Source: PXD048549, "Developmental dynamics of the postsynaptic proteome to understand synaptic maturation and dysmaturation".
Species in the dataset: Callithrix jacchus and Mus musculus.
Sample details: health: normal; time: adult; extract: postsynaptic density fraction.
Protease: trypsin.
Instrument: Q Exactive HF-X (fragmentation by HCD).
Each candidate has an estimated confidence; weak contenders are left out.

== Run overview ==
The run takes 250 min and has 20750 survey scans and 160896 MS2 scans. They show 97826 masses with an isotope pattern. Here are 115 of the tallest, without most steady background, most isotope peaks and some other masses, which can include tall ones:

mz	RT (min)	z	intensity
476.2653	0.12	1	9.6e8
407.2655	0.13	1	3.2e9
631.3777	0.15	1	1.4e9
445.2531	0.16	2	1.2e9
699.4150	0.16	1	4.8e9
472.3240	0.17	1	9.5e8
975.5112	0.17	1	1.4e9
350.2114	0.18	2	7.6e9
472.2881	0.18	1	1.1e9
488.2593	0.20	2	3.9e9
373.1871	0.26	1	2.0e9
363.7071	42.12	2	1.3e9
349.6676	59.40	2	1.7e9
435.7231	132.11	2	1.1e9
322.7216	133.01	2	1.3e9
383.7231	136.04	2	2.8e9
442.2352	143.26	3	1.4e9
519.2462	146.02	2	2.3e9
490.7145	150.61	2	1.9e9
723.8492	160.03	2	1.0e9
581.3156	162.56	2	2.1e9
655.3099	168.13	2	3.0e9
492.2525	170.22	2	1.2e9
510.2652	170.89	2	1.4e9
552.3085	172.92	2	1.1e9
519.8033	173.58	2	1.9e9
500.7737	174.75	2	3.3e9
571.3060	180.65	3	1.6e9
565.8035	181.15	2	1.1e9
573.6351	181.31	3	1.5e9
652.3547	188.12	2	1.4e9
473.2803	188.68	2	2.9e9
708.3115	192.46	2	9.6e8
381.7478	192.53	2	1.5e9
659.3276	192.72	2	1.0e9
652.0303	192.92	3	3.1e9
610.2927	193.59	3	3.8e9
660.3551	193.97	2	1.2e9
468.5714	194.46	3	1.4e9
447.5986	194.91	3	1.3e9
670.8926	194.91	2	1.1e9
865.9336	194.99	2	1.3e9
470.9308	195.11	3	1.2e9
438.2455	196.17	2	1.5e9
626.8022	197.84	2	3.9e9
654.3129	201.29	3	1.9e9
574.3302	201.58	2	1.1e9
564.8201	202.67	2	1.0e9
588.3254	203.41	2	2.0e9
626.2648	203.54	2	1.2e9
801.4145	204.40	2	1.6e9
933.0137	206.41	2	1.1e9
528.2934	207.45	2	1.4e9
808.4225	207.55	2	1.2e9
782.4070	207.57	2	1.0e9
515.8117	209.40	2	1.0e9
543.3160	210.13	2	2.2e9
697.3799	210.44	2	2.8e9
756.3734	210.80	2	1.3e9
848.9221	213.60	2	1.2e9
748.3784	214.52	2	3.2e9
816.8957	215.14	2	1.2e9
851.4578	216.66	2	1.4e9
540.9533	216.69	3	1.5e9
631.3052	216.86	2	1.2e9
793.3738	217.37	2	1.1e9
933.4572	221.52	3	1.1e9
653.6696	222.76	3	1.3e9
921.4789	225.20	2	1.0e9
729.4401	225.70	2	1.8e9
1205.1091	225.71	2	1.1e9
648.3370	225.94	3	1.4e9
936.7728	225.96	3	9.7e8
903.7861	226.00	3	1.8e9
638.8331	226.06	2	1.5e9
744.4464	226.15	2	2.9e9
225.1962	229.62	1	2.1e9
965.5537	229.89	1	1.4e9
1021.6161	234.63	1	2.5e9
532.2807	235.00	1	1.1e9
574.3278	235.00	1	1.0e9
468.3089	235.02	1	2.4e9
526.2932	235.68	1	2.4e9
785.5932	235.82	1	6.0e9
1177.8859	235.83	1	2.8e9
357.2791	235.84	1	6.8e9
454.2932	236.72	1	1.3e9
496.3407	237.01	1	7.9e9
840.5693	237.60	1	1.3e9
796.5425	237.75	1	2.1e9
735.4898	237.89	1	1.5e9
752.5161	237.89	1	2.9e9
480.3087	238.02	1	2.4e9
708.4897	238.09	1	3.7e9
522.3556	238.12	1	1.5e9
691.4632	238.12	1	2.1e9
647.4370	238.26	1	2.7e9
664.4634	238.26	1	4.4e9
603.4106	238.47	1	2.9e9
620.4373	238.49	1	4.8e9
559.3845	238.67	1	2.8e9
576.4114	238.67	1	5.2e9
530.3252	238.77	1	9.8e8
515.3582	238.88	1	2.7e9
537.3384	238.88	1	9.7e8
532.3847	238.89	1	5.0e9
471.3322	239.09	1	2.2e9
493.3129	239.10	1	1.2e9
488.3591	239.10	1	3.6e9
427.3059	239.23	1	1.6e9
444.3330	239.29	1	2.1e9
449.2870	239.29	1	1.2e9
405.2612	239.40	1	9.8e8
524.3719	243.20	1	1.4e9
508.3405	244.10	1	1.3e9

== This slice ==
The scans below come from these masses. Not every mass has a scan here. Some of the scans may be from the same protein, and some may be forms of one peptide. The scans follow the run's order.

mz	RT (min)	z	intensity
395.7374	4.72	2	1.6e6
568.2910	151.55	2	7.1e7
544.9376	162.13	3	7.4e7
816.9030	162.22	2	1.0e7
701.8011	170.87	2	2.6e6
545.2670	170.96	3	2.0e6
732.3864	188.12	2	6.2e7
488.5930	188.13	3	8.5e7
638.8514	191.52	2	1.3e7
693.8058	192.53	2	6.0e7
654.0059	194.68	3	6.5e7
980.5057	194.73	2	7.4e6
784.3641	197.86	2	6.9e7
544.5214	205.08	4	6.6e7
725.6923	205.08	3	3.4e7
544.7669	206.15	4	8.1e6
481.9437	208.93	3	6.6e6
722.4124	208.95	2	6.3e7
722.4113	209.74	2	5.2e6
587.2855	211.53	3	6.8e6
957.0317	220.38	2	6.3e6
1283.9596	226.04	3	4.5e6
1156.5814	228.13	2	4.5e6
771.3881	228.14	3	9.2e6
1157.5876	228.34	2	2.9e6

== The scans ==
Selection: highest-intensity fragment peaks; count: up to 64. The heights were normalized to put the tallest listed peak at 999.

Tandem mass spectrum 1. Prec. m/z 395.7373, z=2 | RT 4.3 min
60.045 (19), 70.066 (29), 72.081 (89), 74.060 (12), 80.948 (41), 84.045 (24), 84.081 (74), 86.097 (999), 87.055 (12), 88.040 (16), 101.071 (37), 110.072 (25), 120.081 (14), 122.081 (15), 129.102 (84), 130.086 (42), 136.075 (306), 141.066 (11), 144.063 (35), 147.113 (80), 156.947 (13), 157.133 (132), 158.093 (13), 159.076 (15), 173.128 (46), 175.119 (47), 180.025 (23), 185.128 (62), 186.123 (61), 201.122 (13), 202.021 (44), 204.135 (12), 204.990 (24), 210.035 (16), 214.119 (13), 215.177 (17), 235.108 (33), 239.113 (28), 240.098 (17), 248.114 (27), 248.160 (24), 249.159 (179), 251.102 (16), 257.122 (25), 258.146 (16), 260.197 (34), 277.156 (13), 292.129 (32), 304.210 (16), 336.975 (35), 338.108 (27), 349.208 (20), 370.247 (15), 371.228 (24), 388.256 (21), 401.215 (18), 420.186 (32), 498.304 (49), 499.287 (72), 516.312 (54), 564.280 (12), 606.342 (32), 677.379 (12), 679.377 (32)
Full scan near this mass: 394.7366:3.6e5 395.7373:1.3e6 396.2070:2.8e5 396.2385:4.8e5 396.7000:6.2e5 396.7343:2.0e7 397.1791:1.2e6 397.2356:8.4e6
Fragment assignments: 147.113 y1 +K, 248.160 y2 +T, 349.208 y3 +T, 606.342 y6 +SGL, 677.379 y7 +A, 185.128 b2 +LA, 129.102 y1-H2O, 130.086 y1-NH3, 157.133 a2, 141.066 int(AS-H2O), 159.076 int(AS), 258.146 int(SGL), 60.045 S immonium, 74.060 T immonium, 84.081 K-NH3 immonium, 86.097 L/I immonium
ID: LASGLTTK
Chance of being right: 0.60
Protein: Cytochrome b-c1 complex subunit 2, mitochondrial (LOC100389097, F7ALK9), if the peptide is right

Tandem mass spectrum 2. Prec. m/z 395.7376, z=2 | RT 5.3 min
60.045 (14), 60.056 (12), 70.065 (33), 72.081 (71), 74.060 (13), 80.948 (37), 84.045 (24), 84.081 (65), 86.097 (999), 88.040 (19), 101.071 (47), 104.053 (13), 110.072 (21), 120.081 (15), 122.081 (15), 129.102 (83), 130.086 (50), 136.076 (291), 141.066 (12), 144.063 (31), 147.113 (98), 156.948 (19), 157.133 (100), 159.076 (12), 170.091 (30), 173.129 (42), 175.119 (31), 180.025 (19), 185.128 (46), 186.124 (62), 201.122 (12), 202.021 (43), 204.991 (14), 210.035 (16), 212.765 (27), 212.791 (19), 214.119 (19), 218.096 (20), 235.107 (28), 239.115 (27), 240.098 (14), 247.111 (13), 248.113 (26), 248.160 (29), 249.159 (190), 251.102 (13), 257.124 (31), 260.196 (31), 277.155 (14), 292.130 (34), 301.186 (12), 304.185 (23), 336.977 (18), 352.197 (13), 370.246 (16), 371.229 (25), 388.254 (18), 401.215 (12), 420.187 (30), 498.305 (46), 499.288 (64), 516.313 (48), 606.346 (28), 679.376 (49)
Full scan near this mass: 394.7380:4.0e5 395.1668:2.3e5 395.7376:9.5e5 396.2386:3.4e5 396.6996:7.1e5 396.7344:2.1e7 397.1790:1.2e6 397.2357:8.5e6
Fragment assignments: none
ID: no reliable match

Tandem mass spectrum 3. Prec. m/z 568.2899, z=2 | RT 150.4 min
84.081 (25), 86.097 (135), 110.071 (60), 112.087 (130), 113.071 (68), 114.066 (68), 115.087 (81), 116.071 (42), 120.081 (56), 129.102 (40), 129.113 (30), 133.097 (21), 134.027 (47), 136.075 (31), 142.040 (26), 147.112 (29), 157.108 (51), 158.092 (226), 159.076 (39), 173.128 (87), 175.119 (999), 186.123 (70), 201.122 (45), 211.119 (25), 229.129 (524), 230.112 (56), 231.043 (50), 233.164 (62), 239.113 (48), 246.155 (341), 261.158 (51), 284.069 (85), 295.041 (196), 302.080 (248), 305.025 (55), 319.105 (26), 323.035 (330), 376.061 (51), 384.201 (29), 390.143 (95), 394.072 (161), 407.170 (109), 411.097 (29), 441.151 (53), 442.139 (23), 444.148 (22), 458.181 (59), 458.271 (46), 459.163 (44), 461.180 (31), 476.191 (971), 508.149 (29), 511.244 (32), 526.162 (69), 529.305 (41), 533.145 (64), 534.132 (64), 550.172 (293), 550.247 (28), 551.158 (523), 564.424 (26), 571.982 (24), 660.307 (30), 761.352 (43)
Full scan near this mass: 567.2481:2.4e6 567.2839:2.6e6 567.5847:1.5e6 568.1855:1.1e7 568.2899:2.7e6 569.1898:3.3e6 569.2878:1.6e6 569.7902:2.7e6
Fragment assignments: 175.119 y1 +R, 458.271 y4 +PVS, 529.305 y5 +A, 201.122 b2 +SL, 157.108 y1-H2O, 158.092 y1-NH3, 660.307 b6-H2O, 173.128 a2, 86.097 L/I immonium, 112.087 R-NH3 immonium, 129.113 R immonium, 136.075 Y immonium
ID: SLENYAPVSR
Chance of being right: 0.30
Protein: Cytochrome b-c1 complex subunit 2, mitochondrial (LOC100389097, F7ALK9), if the peptide is right

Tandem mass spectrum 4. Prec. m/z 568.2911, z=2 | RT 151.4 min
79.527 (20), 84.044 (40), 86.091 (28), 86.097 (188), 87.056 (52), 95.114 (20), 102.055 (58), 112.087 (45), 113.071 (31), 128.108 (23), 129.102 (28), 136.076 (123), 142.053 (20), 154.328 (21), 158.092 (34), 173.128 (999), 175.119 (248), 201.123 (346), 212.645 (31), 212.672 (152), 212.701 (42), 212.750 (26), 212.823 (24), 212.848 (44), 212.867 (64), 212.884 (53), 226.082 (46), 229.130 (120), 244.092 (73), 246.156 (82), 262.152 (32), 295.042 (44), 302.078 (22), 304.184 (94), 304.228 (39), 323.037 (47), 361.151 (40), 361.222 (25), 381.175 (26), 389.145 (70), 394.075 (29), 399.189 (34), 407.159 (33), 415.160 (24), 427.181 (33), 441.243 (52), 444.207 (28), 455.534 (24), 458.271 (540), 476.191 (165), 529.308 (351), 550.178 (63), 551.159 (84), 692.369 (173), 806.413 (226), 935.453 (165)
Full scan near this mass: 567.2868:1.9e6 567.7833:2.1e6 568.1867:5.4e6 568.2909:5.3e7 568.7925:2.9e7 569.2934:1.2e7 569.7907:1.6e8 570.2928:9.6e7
Fragment assignments: 175.119 y1 +R, 262.152 y2 +S, 361.222 y3 +V, 458.271 y4 +P, 529.308 y5 +A, 692.369 y6 +Y, 806.413 y7 +N, 935.453 y8 +E, 201.123 b2 +SL, 444.207 b4 +EN, 158.092 y1-NH3, 441.243 y4-NH3, 427.181 b4-NH3, 173.128 a2, 226.082 int(EN-H2O), 244.092 int(EN), 84.044 E-H2O immonium, 86.097 L/I immonium, 87.056 N immonium, 102.055 E immonium, 112.087 R-NH3 immonium, 136.076 Y immonium
ID: SLENYAPVSR
Chance of being right: 0.99
Protein: Cytochrome b-c1 complex subunit 2, mitochondrial (LOC100389097, F7ALK9)

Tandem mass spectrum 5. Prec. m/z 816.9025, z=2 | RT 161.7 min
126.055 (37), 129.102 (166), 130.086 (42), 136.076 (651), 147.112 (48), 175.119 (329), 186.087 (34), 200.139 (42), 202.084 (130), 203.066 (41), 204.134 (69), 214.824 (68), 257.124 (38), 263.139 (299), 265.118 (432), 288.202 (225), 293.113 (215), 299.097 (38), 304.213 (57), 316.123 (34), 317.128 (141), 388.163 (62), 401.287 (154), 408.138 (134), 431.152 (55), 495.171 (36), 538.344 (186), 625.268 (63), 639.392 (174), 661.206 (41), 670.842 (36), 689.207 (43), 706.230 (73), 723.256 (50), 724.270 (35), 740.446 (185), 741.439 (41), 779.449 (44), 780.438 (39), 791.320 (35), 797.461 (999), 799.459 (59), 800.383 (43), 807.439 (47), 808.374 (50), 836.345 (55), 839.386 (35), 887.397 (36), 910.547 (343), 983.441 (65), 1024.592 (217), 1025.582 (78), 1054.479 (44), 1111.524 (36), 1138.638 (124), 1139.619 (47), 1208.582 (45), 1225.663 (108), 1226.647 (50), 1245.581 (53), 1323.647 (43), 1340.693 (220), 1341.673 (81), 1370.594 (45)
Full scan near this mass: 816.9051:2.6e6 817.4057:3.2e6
Fragment assignments: 175.119 y1 +R, 288.202 y2 +L, 401.287 y3 +L, 538.344 y4 +H, 639.392 y5 +T, 740.446 y6 +T, 797.461 y7 +G, 910.547 y8 +L, 1024.592 y9 +N, 1138.638 y10 +N, 1225.663 y11 +S, 1340.693 y12 +D, 670.842 y12 2+, 293.113 b2 +YE, 408.138 b3 +D, 495.171 b4 +S, 723.256 b6 +NN, 836.345 b7 +L, 779.449 y7-H2O, 780.438 y7-NH3, 706.230 b6-NH3, 265.118 a2, 202.084 int(SN), 203.066 int(DS), 316.123 int(SNN), 431.152 int(DSNN), 136.076 Y immonium
ID: YEDSNNLGTTHLLR
Chance of being right: 0.99
Protein: Cytochrome b-c1 complex subunit 2, mitochondrial (LOC100389097, F7ALK9)

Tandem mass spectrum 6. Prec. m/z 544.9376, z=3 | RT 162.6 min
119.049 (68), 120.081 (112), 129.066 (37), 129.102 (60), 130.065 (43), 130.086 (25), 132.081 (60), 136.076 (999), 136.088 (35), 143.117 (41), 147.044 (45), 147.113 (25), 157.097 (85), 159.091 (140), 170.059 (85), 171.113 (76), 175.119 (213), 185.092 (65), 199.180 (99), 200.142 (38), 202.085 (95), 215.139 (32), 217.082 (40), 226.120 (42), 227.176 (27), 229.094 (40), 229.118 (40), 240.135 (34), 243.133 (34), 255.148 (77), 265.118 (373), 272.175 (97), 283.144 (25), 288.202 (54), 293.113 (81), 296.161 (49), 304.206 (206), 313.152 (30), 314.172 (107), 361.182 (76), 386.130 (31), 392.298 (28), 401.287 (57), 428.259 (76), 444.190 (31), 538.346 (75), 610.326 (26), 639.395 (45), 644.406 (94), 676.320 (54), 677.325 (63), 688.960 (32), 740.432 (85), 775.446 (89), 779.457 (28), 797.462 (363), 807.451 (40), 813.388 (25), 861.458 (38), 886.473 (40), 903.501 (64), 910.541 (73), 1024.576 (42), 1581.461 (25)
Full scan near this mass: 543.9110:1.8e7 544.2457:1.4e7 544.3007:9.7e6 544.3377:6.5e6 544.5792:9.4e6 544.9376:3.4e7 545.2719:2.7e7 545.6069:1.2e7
Same neutral mass as scan 5, in a different charge state. Recurring here: scan 5's y2, y3, y4, y5, y6, y7, y8 and y9.
Fragment assignments: 175.119 y1 +R, 288.202 y2 +L, 401.287 y3 +L, 538.346 y4 +H, 639.395 y5 +T, 740.432 y6 +T, 797.462 y7 +G, 910.541 y8 +L, 1024.576 y9 +N, 293.113 b2 +YE, 779.457 y7-H2O, 265.118 a2, 143.117 int(LG-CO), 171.113 int(LG), 199.180 int(LL-CO), 227.176 int(LL), 229.094 int(NN), 136.076 Y immonium
ID: YEDSNNLGTTHLLR
Chance of being right: 0.99
Protein: Cytochrome b-c1 complex subunit 2, mitochondrial (LOC100389097, F7ALK9)

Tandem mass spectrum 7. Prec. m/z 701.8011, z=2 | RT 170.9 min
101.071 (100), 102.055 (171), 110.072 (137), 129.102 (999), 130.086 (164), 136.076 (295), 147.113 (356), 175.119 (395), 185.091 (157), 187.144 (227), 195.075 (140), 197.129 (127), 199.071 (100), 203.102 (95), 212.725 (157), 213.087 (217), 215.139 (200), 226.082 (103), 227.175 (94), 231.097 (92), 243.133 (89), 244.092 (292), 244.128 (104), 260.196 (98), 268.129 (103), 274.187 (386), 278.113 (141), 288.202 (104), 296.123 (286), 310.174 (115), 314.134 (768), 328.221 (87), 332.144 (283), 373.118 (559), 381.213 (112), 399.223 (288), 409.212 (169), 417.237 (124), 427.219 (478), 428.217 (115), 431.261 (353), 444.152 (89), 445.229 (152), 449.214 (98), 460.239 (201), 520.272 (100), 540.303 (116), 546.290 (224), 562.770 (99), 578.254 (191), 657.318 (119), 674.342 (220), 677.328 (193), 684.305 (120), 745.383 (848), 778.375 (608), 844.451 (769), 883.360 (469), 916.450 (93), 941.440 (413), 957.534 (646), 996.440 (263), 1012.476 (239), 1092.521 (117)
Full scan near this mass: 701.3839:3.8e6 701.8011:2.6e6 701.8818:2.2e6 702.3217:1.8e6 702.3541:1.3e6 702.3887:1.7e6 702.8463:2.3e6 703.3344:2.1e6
Fragment assignments: 175.119 y1 +R, 288.202 y2 +L, 449.214 y3 +C(+58.01), 578.254 y4 +E, 677.328 y5 +V, 778.375 y6 +T, 941.440 y7 +Y, 1012.476 y8 +A, 244.092 b2 +EN, 226.082 b2-H2O, 373.118 b3-H2O, 444.152 b4-H2O, 102.055 a1, 136.076 Y immonium
ID: ENM(+15.99)AYTVEC(+58.01)LR
Chance of being right: 0.99
Protein: Cytochrome b-c1 complex subunit 2, mitochondrial (LOC100389097, F7ALK9)

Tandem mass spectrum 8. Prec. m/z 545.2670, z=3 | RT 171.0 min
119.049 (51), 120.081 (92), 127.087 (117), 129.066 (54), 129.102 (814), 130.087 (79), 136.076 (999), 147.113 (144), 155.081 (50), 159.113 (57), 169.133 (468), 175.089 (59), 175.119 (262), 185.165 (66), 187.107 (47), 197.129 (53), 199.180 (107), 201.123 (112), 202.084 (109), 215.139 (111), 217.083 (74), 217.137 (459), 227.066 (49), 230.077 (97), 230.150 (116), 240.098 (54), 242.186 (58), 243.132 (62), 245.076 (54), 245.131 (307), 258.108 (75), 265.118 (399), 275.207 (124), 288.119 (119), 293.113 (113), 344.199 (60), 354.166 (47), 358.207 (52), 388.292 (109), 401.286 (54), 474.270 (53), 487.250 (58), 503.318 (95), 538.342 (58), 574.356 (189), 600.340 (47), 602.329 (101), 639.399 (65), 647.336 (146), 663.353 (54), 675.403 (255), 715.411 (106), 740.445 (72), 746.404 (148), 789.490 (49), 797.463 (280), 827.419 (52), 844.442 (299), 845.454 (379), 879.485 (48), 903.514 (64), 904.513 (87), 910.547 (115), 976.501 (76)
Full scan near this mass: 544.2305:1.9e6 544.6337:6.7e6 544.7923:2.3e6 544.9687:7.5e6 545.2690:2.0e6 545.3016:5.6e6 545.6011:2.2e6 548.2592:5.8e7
Fragment assignments: 175.119 y1 +R, 401.286 y3 +LL, 538.342 y4 +H, 639.399 y5 +T, 740.445 y6 +T, 797.463 y7 +G, 910.547 y8 +L, 293.113 b2 +YE, 265.118 a2, 136.076 Y immonium
ID: YEDSNN(+0.98)LGTTHLLR
Chance of being right: 0.45
Close rivals: YEDSN(+0.98)NLGTTHLLR (0.45)
The peaks do not settle the modification site.
Protein: Cytochrome b-c1 complex subunit 2, mitochondrial (LOC100389097, F7ALK9)

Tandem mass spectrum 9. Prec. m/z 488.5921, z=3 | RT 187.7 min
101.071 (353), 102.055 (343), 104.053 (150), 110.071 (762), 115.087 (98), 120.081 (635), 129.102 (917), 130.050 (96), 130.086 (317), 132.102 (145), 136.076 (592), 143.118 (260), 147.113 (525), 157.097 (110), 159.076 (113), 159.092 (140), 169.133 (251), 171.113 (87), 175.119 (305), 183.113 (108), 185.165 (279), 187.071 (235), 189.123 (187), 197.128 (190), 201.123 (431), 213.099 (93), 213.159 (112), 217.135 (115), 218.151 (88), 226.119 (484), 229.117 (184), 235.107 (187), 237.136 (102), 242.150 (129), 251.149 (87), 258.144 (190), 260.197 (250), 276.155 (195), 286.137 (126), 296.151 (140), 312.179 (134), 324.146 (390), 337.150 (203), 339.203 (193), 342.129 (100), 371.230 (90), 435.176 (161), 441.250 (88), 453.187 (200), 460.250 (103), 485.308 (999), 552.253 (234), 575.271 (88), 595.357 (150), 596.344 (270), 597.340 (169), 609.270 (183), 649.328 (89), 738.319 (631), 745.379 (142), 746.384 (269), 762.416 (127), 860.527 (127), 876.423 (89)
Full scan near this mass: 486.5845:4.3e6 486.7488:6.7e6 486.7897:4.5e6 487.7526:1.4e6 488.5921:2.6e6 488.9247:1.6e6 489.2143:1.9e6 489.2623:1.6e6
Fragment assignments: 147.113 y1 +K, 260.197 y2 +L, 485.308 y4 +PQ, 324.146 b2 +HW, 453.187 b3 +E, 552.253 b4 +V, 738.319 b6 +GE, 129.102 y1-H2O, 130.086 y1-NH3, 371.230 y3-NH3, 596.344 y5-NH3, 435.176 b3-H2O, 296.151 a2, 286.137 int(EVG), 339.203 int(IQP), 101.071 Q immonium, 102.055 E immonium, 110.071 H immonium, 159.092 W immonium
ID: HWEVGEIQPQLK
Chance of being right: 0.99
Protein: Cytochrome b-c1 complex subunit 2, mitochondrial (LOC100389097, F7ALK9)

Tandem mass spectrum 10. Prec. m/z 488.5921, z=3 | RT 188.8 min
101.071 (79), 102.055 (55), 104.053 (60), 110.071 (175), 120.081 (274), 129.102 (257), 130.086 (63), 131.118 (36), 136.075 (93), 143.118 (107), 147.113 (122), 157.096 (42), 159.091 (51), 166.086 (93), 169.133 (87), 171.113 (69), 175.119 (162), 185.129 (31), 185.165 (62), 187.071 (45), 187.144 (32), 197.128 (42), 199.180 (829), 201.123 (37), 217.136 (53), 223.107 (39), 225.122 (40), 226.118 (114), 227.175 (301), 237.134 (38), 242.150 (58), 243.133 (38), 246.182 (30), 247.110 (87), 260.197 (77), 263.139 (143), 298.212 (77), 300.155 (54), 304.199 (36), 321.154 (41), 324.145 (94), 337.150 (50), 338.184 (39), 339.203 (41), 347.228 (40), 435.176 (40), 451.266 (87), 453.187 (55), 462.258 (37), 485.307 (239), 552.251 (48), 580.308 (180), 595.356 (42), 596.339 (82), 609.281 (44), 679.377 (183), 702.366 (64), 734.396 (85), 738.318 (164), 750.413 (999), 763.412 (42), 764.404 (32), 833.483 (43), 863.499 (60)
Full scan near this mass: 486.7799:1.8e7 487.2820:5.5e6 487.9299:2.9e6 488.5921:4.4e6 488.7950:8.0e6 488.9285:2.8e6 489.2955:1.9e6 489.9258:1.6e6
Same precursor as scan 9. Recurring here: scan 9's b2, b3, b4, b6, y1, y2 and y4.
Fragment assignments: 147.113 y1 +K, 260.197 y2 +L, 485.307 y4 +PQ, 324.145 b2 +HW, 453.187 b3 +E, 552.251 b4 +V, 609.281 b5 +G, 738.318 b6 +E, 129.102 y1-H2O, 130.086 y1-NH3, 596.339 y5-NH3, 435.176 b3-H2O, 101.071 Q immonium, 102.055 E immonium, 110.071 H immonium, 159.091 W immonium
ID: HWEVGEIQPQLK
Chance of being right: 0.99
Protein: Cytochrome b-c1 complex subunit 2, mitochondrial (LOC100389097, F7ALK9)

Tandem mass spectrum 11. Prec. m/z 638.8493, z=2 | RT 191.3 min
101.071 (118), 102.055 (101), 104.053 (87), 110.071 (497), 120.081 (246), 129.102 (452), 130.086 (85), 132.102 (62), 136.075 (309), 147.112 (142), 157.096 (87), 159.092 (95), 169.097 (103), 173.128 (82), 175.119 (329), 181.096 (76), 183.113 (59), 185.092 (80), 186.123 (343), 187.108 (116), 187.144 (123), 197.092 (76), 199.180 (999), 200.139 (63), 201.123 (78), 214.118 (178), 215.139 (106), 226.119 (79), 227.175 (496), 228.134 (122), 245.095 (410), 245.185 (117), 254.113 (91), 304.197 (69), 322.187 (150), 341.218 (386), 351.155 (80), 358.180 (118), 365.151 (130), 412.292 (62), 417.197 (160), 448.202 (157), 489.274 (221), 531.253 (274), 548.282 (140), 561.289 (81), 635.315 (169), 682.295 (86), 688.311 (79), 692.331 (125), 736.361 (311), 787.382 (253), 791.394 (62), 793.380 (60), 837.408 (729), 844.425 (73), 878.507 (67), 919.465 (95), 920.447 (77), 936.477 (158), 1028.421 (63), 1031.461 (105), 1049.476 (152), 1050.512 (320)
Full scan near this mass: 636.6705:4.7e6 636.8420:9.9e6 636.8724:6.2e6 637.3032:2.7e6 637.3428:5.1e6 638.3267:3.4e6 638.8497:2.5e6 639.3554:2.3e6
Fragment assignments: 175.119 y1 +R, 322.187 y2 +F, 548.282 y4 +PE, 635.315 y5 +S, 736.361 y6 +T, 837.408 y7 +T, 936.477 y8 +V, 1050.512 y9 +N, 227.175 b2 +LL, 341.218 b3 +N, 531.253 y4-NH3, 199.180 a2, 157.096 int(SP-CO), 173.128 int(VT-CO), 183.113 int(VT-H2O), 185.092 int(SP), 186.123 int(NV-CO), 200.139 int(LN-CO), 201.123 int(VT), 214.118 int(NV), 228.134 int(LN), 102.055 E immonium, 120.081 F immonium
ID: LLNVTTSPEFR
Chance of being right: 0.99
Protein: Cytochrome b-c1 complex subunit 2, mitochondrial (LOC100389097, F7ALK9)

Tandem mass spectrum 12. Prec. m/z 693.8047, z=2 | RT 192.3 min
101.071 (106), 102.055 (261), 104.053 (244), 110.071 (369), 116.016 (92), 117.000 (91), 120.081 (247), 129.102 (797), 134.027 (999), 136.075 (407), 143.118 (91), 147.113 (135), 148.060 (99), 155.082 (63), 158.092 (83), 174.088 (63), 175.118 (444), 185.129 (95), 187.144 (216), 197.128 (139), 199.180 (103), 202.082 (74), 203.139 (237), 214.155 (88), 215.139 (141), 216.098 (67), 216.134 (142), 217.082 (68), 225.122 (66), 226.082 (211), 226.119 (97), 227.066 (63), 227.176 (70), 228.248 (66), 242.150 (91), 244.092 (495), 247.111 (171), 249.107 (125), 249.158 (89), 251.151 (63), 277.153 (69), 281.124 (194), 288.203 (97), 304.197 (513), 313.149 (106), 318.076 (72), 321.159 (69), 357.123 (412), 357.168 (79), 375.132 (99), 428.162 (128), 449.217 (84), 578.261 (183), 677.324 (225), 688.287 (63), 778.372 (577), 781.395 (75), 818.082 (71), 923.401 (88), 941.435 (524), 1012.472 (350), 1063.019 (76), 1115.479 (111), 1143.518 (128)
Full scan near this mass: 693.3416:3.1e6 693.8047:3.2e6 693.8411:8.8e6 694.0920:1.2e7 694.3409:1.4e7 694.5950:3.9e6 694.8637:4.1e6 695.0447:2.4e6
Relative to scan 7, this peptide measures about 15.99 Da lighter. Shared peaks include scan 7's y1, y2, y3, y4, y5, y6, y7 and y8.
Fragment assignments: 175.118 y1 +R, 288.203 y2 +L, 449.217 y3 +C(+58.01), 578.261 y4 +E, 677.324 y5 +V, 778.372 y6 +T, 941.435 y7 +Y, 1012.472 y8 +A, 1143.518 y9 +M, 244.092 b2 +EN, 375.132 b3 +M, 158.092 y1-NH3, 226.082 b2-H2O, 227.066 b2-NH3, 357.123 b3-H2O, 428.162 b4-H2O, 102.055 a1, 216.098 a2, 104.053 M immonium, 136.075 Y immonium
ID: ENMAYTVEC(+58.01)LR
Chance of being right: 0.99
Protein: Cytochrome b-c1 complex subunit 2, mitochondrial (LOC100389097, F7ALK9)

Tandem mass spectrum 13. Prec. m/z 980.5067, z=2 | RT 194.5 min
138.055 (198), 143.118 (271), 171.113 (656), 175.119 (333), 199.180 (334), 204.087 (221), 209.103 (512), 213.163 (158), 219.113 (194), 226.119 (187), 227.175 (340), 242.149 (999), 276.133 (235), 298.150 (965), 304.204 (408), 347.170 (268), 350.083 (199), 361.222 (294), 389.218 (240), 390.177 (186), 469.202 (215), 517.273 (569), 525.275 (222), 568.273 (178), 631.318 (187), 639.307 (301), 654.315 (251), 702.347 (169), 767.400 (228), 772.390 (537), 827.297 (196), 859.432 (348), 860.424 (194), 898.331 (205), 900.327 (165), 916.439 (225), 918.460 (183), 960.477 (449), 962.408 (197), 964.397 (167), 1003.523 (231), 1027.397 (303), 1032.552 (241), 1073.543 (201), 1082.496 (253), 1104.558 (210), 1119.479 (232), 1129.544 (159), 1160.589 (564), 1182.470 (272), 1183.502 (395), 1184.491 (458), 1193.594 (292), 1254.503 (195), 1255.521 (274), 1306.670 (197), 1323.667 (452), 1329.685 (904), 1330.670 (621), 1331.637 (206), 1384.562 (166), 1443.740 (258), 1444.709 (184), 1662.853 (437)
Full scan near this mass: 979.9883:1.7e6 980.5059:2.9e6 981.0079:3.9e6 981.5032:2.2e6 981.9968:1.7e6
Fragment assignments: 298.150 y3 +HAA, 525.275 y5 +NL, 654.315 y6 +E, 767.400 y7 +I, 1003.523 y9 +HV, 1104.558 y10 +T, 1329.685 y12 +PQ, 1443.740 y13 +N, 171.113 b2 +AV, 242.149 b3 +A, 389.218 b4 +F, 517.273 b5 +Q, 631.318 b6 +N, 1193.594 b11, 1306.670 b12 +I, 1662.853 b15 +ENL, 143.118 a2, 361.222 a4, 347.170 int(AFQ), 390.177 int(FQN)
ID: AVAFQNPQTHVIENLHAA
Chance of being right: 0.99
Protein: Cytochrome b-c1 complex subunit 2, mitochondrial (LOC100389097, F7ALK9)

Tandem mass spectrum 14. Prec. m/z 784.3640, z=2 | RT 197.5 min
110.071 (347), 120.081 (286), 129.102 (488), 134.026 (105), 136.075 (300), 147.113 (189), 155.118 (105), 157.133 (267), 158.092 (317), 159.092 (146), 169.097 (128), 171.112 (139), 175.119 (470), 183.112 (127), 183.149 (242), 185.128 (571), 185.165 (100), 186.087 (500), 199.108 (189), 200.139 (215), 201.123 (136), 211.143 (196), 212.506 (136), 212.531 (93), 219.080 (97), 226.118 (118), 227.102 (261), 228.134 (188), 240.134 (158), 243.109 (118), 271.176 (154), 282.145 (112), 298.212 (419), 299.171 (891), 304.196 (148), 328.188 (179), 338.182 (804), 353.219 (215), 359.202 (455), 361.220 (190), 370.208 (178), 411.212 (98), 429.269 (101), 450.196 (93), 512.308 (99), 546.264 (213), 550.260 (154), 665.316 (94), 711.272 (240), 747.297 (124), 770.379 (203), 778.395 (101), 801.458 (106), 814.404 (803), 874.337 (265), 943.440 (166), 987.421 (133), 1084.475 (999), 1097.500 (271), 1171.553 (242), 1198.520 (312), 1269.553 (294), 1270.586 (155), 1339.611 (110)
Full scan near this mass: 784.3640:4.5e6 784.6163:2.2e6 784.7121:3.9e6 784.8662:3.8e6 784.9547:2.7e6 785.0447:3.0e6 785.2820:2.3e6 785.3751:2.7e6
Fragment assignments: 175.119 y1 +R, 338.182 y2 +Y, 550.260 y4 +PD, 711.272 y5 +C(+58.01), 874.337 y6 +Y, 987.421 y7 +L, 1084.475 y8 +P, 1198.520 y9 +N, 1269.553 y10 +A, 186.087 b2 +NA, 299.171 b3 +L, 370.208 b4 +A, 282.145 b3-NH3, 1097.500 b10-H2O, 158.092 a2, 271.176 a3, 157.133 int(AL-CO), 183.149 int(PL-CO), 185.128 int(AL), 211.143 int(PL), 747.297 int(PLYC(+58.01)PD), 136.075 Y immonium
ID: NALANPLYC(+58.01)PDYR
Chance of being right: 0.99
Protein: Cytochrome b-c1 complex subunit 2, mitochondrial (LOC100389097, F7ALK9)

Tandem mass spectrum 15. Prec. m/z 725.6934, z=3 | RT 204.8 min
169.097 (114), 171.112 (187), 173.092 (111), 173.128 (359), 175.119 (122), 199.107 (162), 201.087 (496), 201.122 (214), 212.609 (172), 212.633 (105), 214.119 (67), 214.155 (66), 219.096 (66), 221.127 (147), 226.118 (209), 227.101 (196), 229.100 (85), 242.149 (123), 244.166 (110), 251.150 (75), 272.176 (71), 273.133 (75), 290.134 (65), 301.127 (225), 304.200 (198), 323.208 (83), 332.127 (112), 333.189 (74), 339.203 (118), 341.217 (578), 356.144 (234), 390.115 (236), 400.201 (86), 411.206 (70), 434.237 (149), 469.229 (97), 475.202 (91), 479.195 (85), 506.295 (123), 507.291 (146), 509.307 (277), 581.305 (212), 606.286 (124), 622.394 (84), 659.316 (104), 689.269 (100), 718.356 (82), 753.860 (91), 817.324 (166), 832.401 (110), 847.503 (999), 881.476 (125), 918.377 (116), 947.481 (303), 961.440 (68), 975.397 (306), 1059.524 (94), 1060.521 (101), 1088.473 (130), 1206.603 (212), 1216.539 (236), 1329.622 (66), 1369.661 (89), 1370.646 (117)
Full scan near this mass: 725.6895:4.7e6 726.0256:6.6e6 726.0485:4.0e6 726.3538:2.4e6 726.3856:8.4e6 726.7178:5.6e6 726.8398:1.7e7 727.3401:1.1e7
Fragment assignments: 175.119 y1 +R, 333.189 y3 +SA, 434.237 y4 +T, 581.305 y5 +F, 718.356 y6 +H, 832.401 y7 +N, 1059.524 y9 +VQ, 1206.603 y10 +F, 1369.661 y11 +Y, 753.860 y12 2+ +H, 201.122 b2 +VT, 173.128 a2, 1060.521 y9 isotope
ID: VTPEELHYFVQNHFTSAR
Chance of being right: 0.99
Protein: Cytochrome b-c1 complex subunit 2, mitochondrial (LOC100389097, F7ALK9)

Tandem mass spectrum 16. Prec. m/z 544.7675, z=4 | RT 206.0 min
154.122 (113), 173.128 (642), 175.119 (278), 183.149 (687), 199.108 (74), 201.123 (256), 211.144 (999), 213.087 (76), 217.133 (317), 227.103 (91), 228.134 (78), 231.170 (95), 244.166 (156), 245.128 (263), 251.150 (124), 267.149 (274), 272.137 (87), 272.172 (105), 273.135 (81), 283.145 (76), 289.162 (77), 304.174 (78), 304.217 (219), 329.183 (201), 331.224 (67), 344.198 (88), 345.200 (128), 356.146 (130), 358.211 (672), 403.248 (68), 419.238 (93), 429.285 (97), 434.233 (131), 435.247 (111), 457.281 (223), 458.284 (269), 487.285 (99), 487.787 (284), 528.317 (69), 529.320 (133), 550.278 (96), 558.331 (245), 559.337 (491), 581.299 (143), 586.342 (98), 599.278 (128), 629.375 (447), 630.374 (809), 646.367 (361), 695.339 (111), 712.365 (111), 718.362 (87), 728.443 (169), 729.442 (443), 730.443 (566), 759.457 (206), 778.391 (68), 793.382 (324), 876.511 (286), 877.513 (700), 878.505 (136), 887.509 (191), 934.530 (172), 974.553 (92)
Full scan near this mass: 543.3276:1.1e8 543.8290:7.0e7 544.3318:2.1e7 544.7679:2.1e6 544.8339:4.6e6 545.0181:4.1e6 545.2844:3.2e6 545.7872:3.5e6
Fragment assignments: 175.119 y1 +R, 434.233 y4 +TSA, 581.299 y5 +F, 718.362 y6 +H, 201.123 b2 +VT, 173.128 a2
ID: VTPEELHYFVQN(+0.98)HFTSAR
Chance of being right: 0.35
Close rivals: VTPEELHYFVQ(+0.98)NHFTSAR (0.10); VTPEELHYFVQNHFTSAR as its M+1 isotope (0.05)
Protein: Cytochrome b-c1 complex subunit 2, mitochondrial (LOC100389097, F7ALK9), if the peptide is right

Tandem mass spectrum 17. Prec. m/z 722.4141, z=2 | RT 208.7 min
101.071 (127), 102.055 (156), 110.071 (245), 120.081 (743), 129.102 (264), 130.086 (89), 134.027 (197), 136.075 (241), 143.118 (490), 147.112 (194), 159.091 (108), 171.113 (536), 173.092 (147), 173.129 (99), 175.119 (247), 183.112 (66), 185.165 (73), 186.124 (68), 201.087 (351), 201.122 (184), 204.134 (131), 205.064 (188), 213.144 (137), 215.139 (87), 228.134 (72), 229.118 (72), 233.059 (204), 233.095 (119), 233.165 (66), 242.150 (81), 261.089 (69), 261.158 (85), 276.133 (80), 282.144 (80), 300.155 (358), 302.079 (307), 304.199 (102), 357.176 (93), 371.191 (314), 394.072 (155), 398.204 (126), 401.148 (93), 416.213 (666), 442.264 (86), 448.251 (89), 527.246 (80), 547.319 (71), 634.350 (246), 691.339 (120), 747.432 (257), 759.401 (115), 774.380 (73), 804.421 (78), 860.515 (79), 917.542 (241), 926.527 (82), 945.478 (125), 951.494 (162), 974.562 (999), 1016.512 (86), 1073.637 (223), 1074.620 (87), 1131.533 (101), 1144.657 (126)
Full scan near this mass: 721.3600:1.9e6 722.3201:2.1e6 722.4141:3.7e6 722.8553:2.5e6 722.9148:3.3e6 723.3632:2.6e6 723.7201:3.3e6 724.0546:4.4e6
Fragment assignments: 175.119 y1 +R, 448.251 y4 +TAT, 547.319 y5 +V, 634.350 y6 +S, 747.432 y7 +L, 860.515 y8 +L, 917.542 y9 +G, 974.562 y10 +G, 1073.637 y11 +V, 1144.657 y12 +A, 171.113 b2 +GI, 300.155 b3 +E, 371.191 b4 +A, 282.144 b3-H2O, 143.118 a2, 228.134 int(AVG), 357.176 int(EAVG), 102.055 E immonium
ID: GIEAVGGLLSVTATR
Chance of being right: 0.99
Protein: Cytochrome b-c1 complex subunit 2, mitochondrial (LOC100389097, F7ALK9)

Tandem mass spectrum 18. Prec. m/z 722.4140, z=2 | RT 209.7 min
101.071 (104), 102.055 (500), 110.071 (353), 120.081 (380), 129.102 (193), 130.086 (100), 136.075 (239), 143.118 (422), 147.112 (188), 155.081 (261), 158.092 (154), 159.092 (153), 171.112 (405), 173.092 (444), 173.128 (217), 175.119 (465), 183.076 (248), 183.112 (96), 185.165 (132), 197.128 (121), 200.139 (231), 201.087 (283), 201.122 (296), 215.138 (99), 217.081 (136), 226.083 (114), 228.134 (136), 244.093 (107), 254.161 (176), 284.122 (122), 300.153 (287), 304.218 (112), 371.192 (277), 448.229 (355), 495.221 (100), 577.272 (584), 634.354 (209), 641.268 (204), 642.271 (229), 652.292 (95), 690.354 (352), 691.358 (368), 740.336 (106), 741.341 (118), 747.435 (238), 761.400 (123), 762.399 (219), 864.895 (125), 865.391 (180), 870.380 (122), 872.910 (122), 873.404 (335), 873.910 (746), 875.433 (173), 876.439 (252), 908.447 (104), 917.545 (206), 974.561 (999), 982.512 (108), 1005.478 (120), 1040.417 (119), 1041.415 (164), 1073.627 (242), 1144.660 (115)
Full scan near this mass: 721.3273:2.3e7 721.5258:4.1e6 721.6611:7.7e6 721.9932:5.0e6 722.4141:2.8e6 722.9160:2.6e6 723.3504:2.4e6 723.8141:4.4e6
Same precursor as scan 17. Recurring here: that scan's b4, y1, y6, y7, y9, y10, y11 and y12.
Fragment assignments: 175.119 y1 +R, 634.354 y6, 747.435 y7 +L, 917.545 y9 +GL, 974.561 y10 +G, 1073.627 y11 +V, 1144.660 y12 +A, 171.112 b2 +GI, 300.153 b3 +E, 371.192 b4 +A, 158.092 y1-NH3, 143.118 a2, 228.134 int(AVG), 102.055 E immonium
ID: GIEAVGGLLSVTATR
Chance of being right: 0.99
Protein: Cytochrome b-c1 complex subunit 2, mitochondrial (LOC100389097, F7ALK9)

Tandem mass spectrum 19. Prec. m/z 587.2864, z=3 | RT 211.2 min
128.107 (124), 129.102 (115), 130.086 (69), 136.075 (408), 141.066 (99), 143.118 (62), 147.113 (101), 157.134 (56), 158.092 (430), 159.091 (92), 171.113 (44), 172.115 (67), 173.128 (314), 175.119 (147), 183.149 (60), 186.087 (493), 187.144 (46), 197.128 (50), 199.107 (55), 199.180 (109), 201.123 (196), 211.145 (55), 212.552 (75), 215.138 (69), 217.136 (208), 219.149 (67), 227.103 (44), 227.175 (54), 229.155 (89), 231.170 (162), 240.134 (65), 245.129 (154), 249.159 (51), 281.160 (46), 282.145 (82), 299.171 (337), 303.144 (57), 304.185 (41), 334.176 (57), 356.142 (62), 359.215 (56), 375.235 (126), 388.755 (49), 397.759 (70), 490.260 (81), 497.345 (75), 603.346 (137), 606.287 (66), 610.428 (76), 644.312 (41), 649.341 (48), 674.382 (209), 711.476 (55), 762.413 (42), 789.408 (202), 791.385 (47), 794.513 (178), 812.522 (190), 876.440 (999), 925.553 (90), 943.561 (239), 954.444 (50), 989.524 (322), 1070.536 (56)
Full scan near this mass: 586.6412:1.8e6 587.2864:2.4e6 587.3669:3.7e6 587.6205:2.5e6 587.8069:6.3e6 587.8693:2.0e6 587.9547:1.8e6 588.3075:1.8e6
Against scan 15, this peptide measures about 415.22 Da lighter. Recurring here: that scan's b2. Shifted by that mass: scan 15's y6 to 303.144 (y2 here), y9 to 644.312 (y5 here), y10 to 791.385 (y6 here), y11 to 954.444 (y7 here).
Fragment assignments: 303.144 y2 +HF, 644.312 y5 +VQN, 791.385 y6 +F, 954.444 y7 +Y, 201.123 b2 +VT, 173.128 a2, 136.075 Y immonium
ID: VTPEELHYFVQNHF
Chance of being right: 0.80
Protein: Cytochrome b-c1 complex subunit 2, mitochondrial (LOC100389097, F7ALK9), if the peptide is right

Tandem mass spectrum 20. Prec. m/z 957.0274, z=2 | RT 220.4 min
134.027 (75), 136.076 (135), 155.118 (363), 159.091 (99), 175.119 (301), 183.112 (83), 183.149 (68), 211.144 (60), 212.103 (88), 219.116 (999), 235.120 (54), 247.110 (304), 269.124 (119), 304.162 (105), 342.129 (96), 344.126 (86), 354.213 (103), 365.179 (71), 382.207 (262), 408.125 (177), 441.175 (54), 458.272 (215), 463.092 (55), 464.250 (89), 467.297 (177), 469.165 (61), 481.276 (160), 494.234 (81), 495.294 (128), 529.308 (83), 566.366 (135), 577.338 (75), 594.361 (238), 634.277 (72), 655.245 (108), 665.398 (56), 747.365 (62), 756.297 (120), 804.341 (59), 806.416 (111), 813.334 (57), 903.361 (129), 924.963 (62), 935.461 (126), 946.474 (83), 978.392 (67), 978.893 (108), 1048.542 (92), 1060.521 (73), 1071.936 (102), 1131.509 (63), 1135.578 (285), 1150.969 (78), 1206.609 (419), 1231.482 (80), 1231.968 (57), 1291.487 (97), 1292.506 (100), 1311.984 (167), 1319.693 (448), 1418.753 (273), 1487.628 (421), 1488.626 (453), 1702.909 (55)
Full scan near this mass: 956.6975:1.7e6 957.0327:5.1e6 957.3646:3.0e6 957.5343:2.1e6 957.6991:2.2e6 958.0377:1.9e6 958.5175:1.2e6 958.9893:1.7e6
Relative to scan 4, the neutral mass is about 777.47 Da heavier. Shared peaks include scan 4's y1, y4, y5, y7 and y8.
Fragment assignments: 175.119 y1 +R, 458.272 y4 +PVS, 529.308 y5 +A, 806.416 y7 +NY, 935.461 y8 +E, 1048.542 y9 +L, 1135.578 y10 +S, 1206.609 y11 +A, 1319.693 y12 +I, 1418.753 y13 +V, 1702.909 y16 +NGL, 211.144 b2 +LP, 382.207 b4 +NG, 495.294 b5 +L, 594.361 b6 +V, 365.179 b4-NH3, 577.338 b6-NH3, 183.149 a2, 354.213 a4, 467.297 a5, 566.366 a6, 269.124 int(PNG), 481.276 int(PNGLV), 136.076 Y immonium
ID: LPNGLVIASLENYAPVSR
Chance of being right: 0.99
Protein: Cytochrome b-c1 complex subunit 2, mitochondrial (LOC100389097, F7ALK9)
Probably mixed in: M(+15.99)VC(+58.01)C(+58.01)SAWSEDHPVC(+58.01)NLFTC(+58.01)GFDR [z=3] - 247.110 b2, 408.125 b3, 494.234 y4, 655.245 y5, 756.297 y6, 903.361 y7, 1487.628 y12

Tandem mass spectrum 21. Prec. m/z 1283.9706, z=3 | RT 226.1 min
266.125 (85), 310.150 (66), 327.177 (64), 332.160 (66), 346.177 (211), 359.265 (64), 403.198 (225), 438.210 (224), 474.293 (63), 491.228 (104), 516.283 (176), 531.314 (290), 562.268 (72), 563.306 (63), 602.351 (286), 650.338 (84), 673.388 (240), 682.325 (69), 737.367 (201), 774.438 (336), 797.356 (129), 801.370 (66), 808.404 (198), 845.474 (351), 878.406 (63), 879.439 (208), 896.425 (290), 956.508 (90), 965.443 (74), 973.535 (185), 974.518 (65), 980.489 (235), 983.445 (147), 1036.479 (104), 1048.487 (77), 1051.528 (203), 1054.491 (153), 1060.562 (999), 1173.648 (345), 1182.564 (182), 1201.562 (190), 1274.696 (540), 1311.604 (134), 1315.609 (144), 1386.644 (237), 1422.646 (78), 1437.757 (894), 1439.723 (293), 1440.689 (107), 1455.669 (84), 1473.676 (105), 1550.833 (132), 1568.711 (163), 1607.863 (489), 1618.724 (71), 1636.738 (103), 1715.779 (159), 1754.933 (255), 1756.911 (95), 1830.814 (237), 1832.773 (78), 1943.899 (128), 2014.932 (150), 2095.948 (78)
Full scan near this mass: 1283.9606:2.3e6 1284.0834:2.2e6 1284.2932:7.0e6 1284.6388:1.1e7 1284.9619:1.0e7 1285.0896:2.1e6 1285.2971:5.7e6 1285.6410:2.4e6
Fragment assignments: 359.265 y3 +VIK, 474.293 y4 +D, 531.314 y5 +G, 602.351 y6 +A, 673.388 y7 +A, 774.438 y8 +T, 845.474 y9 +A, 973.535 y10 +Q, 1060.562 y11 +S, 1173.648 y12 +I, 1274.696 y13 +T, 1437.757 y14 +Y, 1550.833 y15 +I, 1607.863 y16 +G, 1754.933 y17 +F, 310.150 b3 +ATH, 438.210 b4 +Q, 682.325 b6 +PF, 797.356 b7 +D, 896.425 b8 +V, 1054.491 b10 +SA, 1201.562 b11 +F, 1315.609 b12 +N, 1386.644 b13 +A, 1473.676 b14 +S, 1636.738 b15 +Y, 2095.948 b20, 956.508 y10-NH3, 878.406 b8-H2O, 965.443 b9-H2O, 1036.479 b10-H2O, 1455.669 b14-H2O, 1618.724 b15-H2O, 266.125 int(HQ)
ID: ATHQPFDVSAFNASYSDSGLFGIYTISQATAAGDVIK
Chance of being right: 0.90
Protein: Cytochrome b-c1 complex subunit 2, mitochondrial (LOC100389097, F7ALK9)

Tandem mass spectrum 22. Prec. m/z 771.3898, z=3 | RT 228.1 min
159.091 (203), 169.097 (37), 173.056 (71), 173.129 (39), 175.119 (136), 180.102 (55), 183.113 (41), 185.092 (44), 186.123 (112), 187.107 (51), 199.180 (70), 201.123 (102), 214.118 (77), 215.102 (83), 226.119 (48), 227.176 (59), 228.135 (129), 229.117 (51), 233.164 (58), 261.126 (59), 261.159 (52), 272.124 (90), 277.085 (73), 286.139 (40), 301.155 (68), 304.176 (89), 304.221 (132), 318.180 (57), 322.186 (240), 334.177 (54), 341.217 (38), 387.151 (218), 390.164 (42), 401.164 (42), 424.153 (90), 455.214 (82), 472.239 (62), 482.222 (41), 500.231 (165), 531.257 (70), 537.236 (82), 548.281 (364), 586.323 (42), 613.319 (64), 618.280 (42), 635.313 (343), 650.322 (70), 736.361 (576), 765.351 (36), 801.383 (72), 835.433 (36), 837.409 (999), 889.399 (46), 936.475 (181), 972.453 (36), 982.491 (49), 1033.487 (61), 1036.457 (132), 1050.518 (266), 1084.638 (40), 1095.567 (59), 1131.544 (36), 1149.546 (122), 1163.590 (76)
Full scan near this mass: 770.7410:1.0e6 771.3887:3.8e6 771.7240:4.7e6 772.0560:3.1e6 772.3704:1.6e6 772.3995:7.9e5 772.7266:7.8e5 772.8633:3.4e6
Against scan 11, the neutral mass is about 1035.46 Da heavier. Shared peaks include scan 11's y1, y2, y4, y5, y6, y7, y8 and y9.
Fragment assignments: 175.119 y1 +R, 322.186 y2 +F, 226.119 y3 2+ +E, 548.281 y4 +P, 635.313 y5 +S, 736.361 y6 +T, 837.409 y7 +T, 936.475 y8 +V, 1050.518 y9 +N, 1163.590 y10 +L, 173.056 b2 +GD, 272.124 b3 +V, 387.151 b4 +D, 500.231 b5 +I, 613.319 b6 +L, 889.399 b8 +M(+15.99)E, 1036.457 b9 +F, 1149.546 b10 +L, 304.176 y2-H2O, 531.257 y4-NH3, 618.280 y5-NH3, 1033.487 y9-NH3, 482.222 b5-H2O, 1131.544 b10-H2O, 472.239 a5, 173.129 int(VT-CO), 183.113 int(VT-H2O), 185.092 int(SP), 186.123 int(NV-CO), 187.107 int(DV-CO), 199.180 int(IL-CO), 201.123 int(VT), 214.118 int(NV), 215.102 int(DV), 227.176 int(IL), 228.135 int(LN), 229.117 int(DI), 233.164 int(FL-CO), 261.126 int(LM(+15.99)), 261.159 int(FL), 277.085 int(M(+15.99)E), 286.139 int(TSP), 341.217 int(LLN), 424.153 int(M(+15.99)EF), 537.236 int(LM(+15.99)EF)
ID: GDVDILM(+15.99)EFLLNVTTSPEFR
Chance of being right: 0.99
Protein: Cytochrome b-c1 complex subunit 2, mitochondrial (LOC100389097, F7ALK9)

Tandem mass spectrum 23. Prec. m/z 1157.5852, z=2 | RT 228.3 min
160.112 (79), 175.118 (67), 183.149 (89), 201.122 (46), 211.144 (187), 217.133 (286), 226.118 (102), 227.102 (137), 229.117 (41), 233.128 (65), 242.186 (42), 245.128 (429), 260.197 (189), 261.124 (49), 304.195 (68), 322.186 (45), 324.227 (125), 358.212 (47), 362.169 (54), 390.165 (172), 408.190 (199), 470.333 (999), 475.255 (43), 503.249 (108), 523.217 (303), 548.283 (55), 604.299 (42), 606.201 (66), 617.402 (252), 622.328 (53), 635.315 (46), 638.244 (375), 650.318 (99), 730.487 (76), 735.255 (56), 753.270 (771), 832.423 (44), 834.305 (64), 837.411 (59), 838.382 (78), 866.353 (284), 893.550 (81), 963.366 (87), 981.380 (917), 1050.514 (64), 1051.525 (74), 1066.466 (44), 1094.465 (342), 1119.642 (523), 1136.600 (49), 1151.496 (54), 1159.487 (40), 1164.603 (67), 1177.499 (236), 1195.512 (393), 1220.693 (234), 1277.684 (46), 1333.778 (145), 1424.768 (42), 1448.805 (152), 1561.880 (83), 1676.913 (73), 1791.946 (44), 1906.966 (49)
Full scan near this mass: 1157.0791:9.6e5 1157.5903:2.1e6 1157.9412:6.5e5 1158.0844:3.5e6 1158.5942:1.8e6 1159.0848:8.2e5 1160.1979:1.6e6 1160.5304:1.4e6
Fragment assignments: 175.118 y1 +R, 322.186 y2 +F, 548.283 y4 +PE, 635.315 y5 +S, 837.411 y7 +TT, 1050.514 y9 +NV, 1051.525 y9 isotope
ID: GDVDILM(+15.99)EFLLNVTTSPEFR as its M+2 isotope
Chance of being right: 0.45
Protein: Cytochrome b-c1 complex subunit 2, mitochondrial (LOC100389097, F7ALK9), if the peptide is right

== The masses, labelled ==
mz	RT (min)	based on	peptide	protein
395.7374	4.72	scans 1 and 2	LASGLTTK (uncertain)	Cytochrome b-c1 complex subunit 2, mitochondrial (F7ALK9), if the peptide is right
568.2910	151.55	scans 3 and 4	SLENYAPVSR	Cytochrome b-c1 complex subunit 2, mitochondrial (F7ALK9)
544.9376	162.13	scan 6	YEDSNNLGTTHLLR	Cytochrome b-c1 complex subunit 2, mitochondrial (F7ALK9)
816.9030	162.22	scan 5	YEDSNNLGTTHLLR	Cytochrome b-c1 complex subunit 2, mitochondrial (F7ALK9)
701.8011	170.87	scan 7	ENM(+15.99)AYTVEC(+58.01)LR	Cytochrome b-c1 complex subunit 2, mitochondrial (F7ALK9)
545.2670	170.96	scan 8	YEDSNN(+0.98)LGTTHLLR (site uncertain)	Cytochrome b-c1 complex subunit 2, mitochondrial (F7ALK9)
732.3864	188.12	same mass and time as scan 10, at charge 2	HWEVGEIQPQLK	Cytochrome b-c1 complex subunit 2, mitochondrial (F7ALK9)
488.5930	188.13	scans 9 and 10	HWEVGEIQPQLK	Cytochrome b-c1 complex subunit 2, mitochondrial (F7ALK9)
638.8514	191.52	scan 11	LLNVTTSPEFR	Cytochrome b-c1 complex subunit 2, mitochondrial (F7ALK9)
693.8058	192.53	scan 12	ENMAYTVEC(+58.01)LR	Cytochrome b-c1 complex subunit 2, mitochondrial (F7ALK9)
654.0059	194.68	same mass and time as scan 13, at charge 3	AVAFQNPQTHVIENLHAA	Cytochrome b-c1 complex subunit 2, mitochondrial (F7ALK9)
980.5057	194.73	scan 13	AVAFQNPQTHVIENLHAA	Cytochrome b-c1 complex subunit 2, mitochondrial (F7ALK9)
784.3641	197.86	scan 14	NALANPLYC(+58.01)PDYR	Cytochrome b-c1 complex subunit 2, mitochondrial (F7ALK9)
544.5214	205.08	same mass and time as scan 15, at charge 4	VTPEELHYFVQNHFTSAR	Cytochrome b-c1 complex subunit 2, mitochondrial (F7ALK9)
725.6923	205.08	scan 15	VTPEELHYFVQNHFTSAR	Cytochrome b-c1 complex subunit 2, mitochondrial (F7ALK9)
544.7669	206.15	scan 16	VTPEELHYFVQN(+0.98)HFTSAR (only a guess)	Cytochrome b-c1 complex subunit 2, mitochondrial (F7ALK9), if the peptide is right
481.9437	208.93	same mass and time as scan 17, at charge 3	GIEAVGGLLSVTATR	Cytochrome b-c1 complex subunit 2, mitochondrial (F7ALK9)
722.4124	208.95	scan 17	GIEAVGGLLSVTATR	Cytochrome b-c1 complex subunit 2, mitochondrial (F7ALK9)
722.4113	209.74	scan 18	GIEAVGGLLSVTATR	Cytochrome b-c1 complex subunit 2, mitochondrial (F7ALK9)
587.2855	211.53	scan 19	VTPEELHYFVQNHF (uncertain)	Cytochrome b-c1 complex subunit 2, mitochondrial (F7ALK9), if the peptide is right
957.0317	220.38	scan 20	LPNGLVIASLENYAPVSR	Cytochrome b-c1 complex subunit 2, mitochondrial (F7ALK9)
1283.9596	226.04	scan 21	ATHQPFDVSAFNASYSDSGLFGIYTISQATAAGDVIK	Cytochrome b-c1 complex subunit 2, mitochondrial (F7ALK9)
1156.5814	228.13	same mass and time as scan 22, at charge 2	GDVDILM(+15.99)EFLLNVTTSPEFR	Cytochrome b-c1 complex subunit 2, mitochondrial (F7ALK9)
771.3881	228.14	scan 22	GDVDILM(+15.99)EFLLNVTTSPEFR	Cytochrome b-c1 complex subunit 2, mitochondrial (F7ALK9)
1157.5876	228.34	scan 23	GDVDILM(+15.99)EFLLNVTTSPEFR as its M+2 isotope (only a guess)	Cytochrome b-c1 complex subunit 2, mitochondrial (F7ALK9), if the peptide is right

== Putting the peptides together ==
- Scans 4, 5, 6, 7, 8, 9, 10, 11, 12, 13, 14, 15, 17, 18, 20, 21 and 22: 12 peptides of Cytochrome b-c1 complex subunit 2, mitochondrial (LOC100389097, F7ALK9). These scans cover residues 43-60, 71-84, 102-159, 163-180, 184-196, 200-217 and 316-352 of its 453 residues. Scans 1, 3, 16, 19 and 23 may belong here too.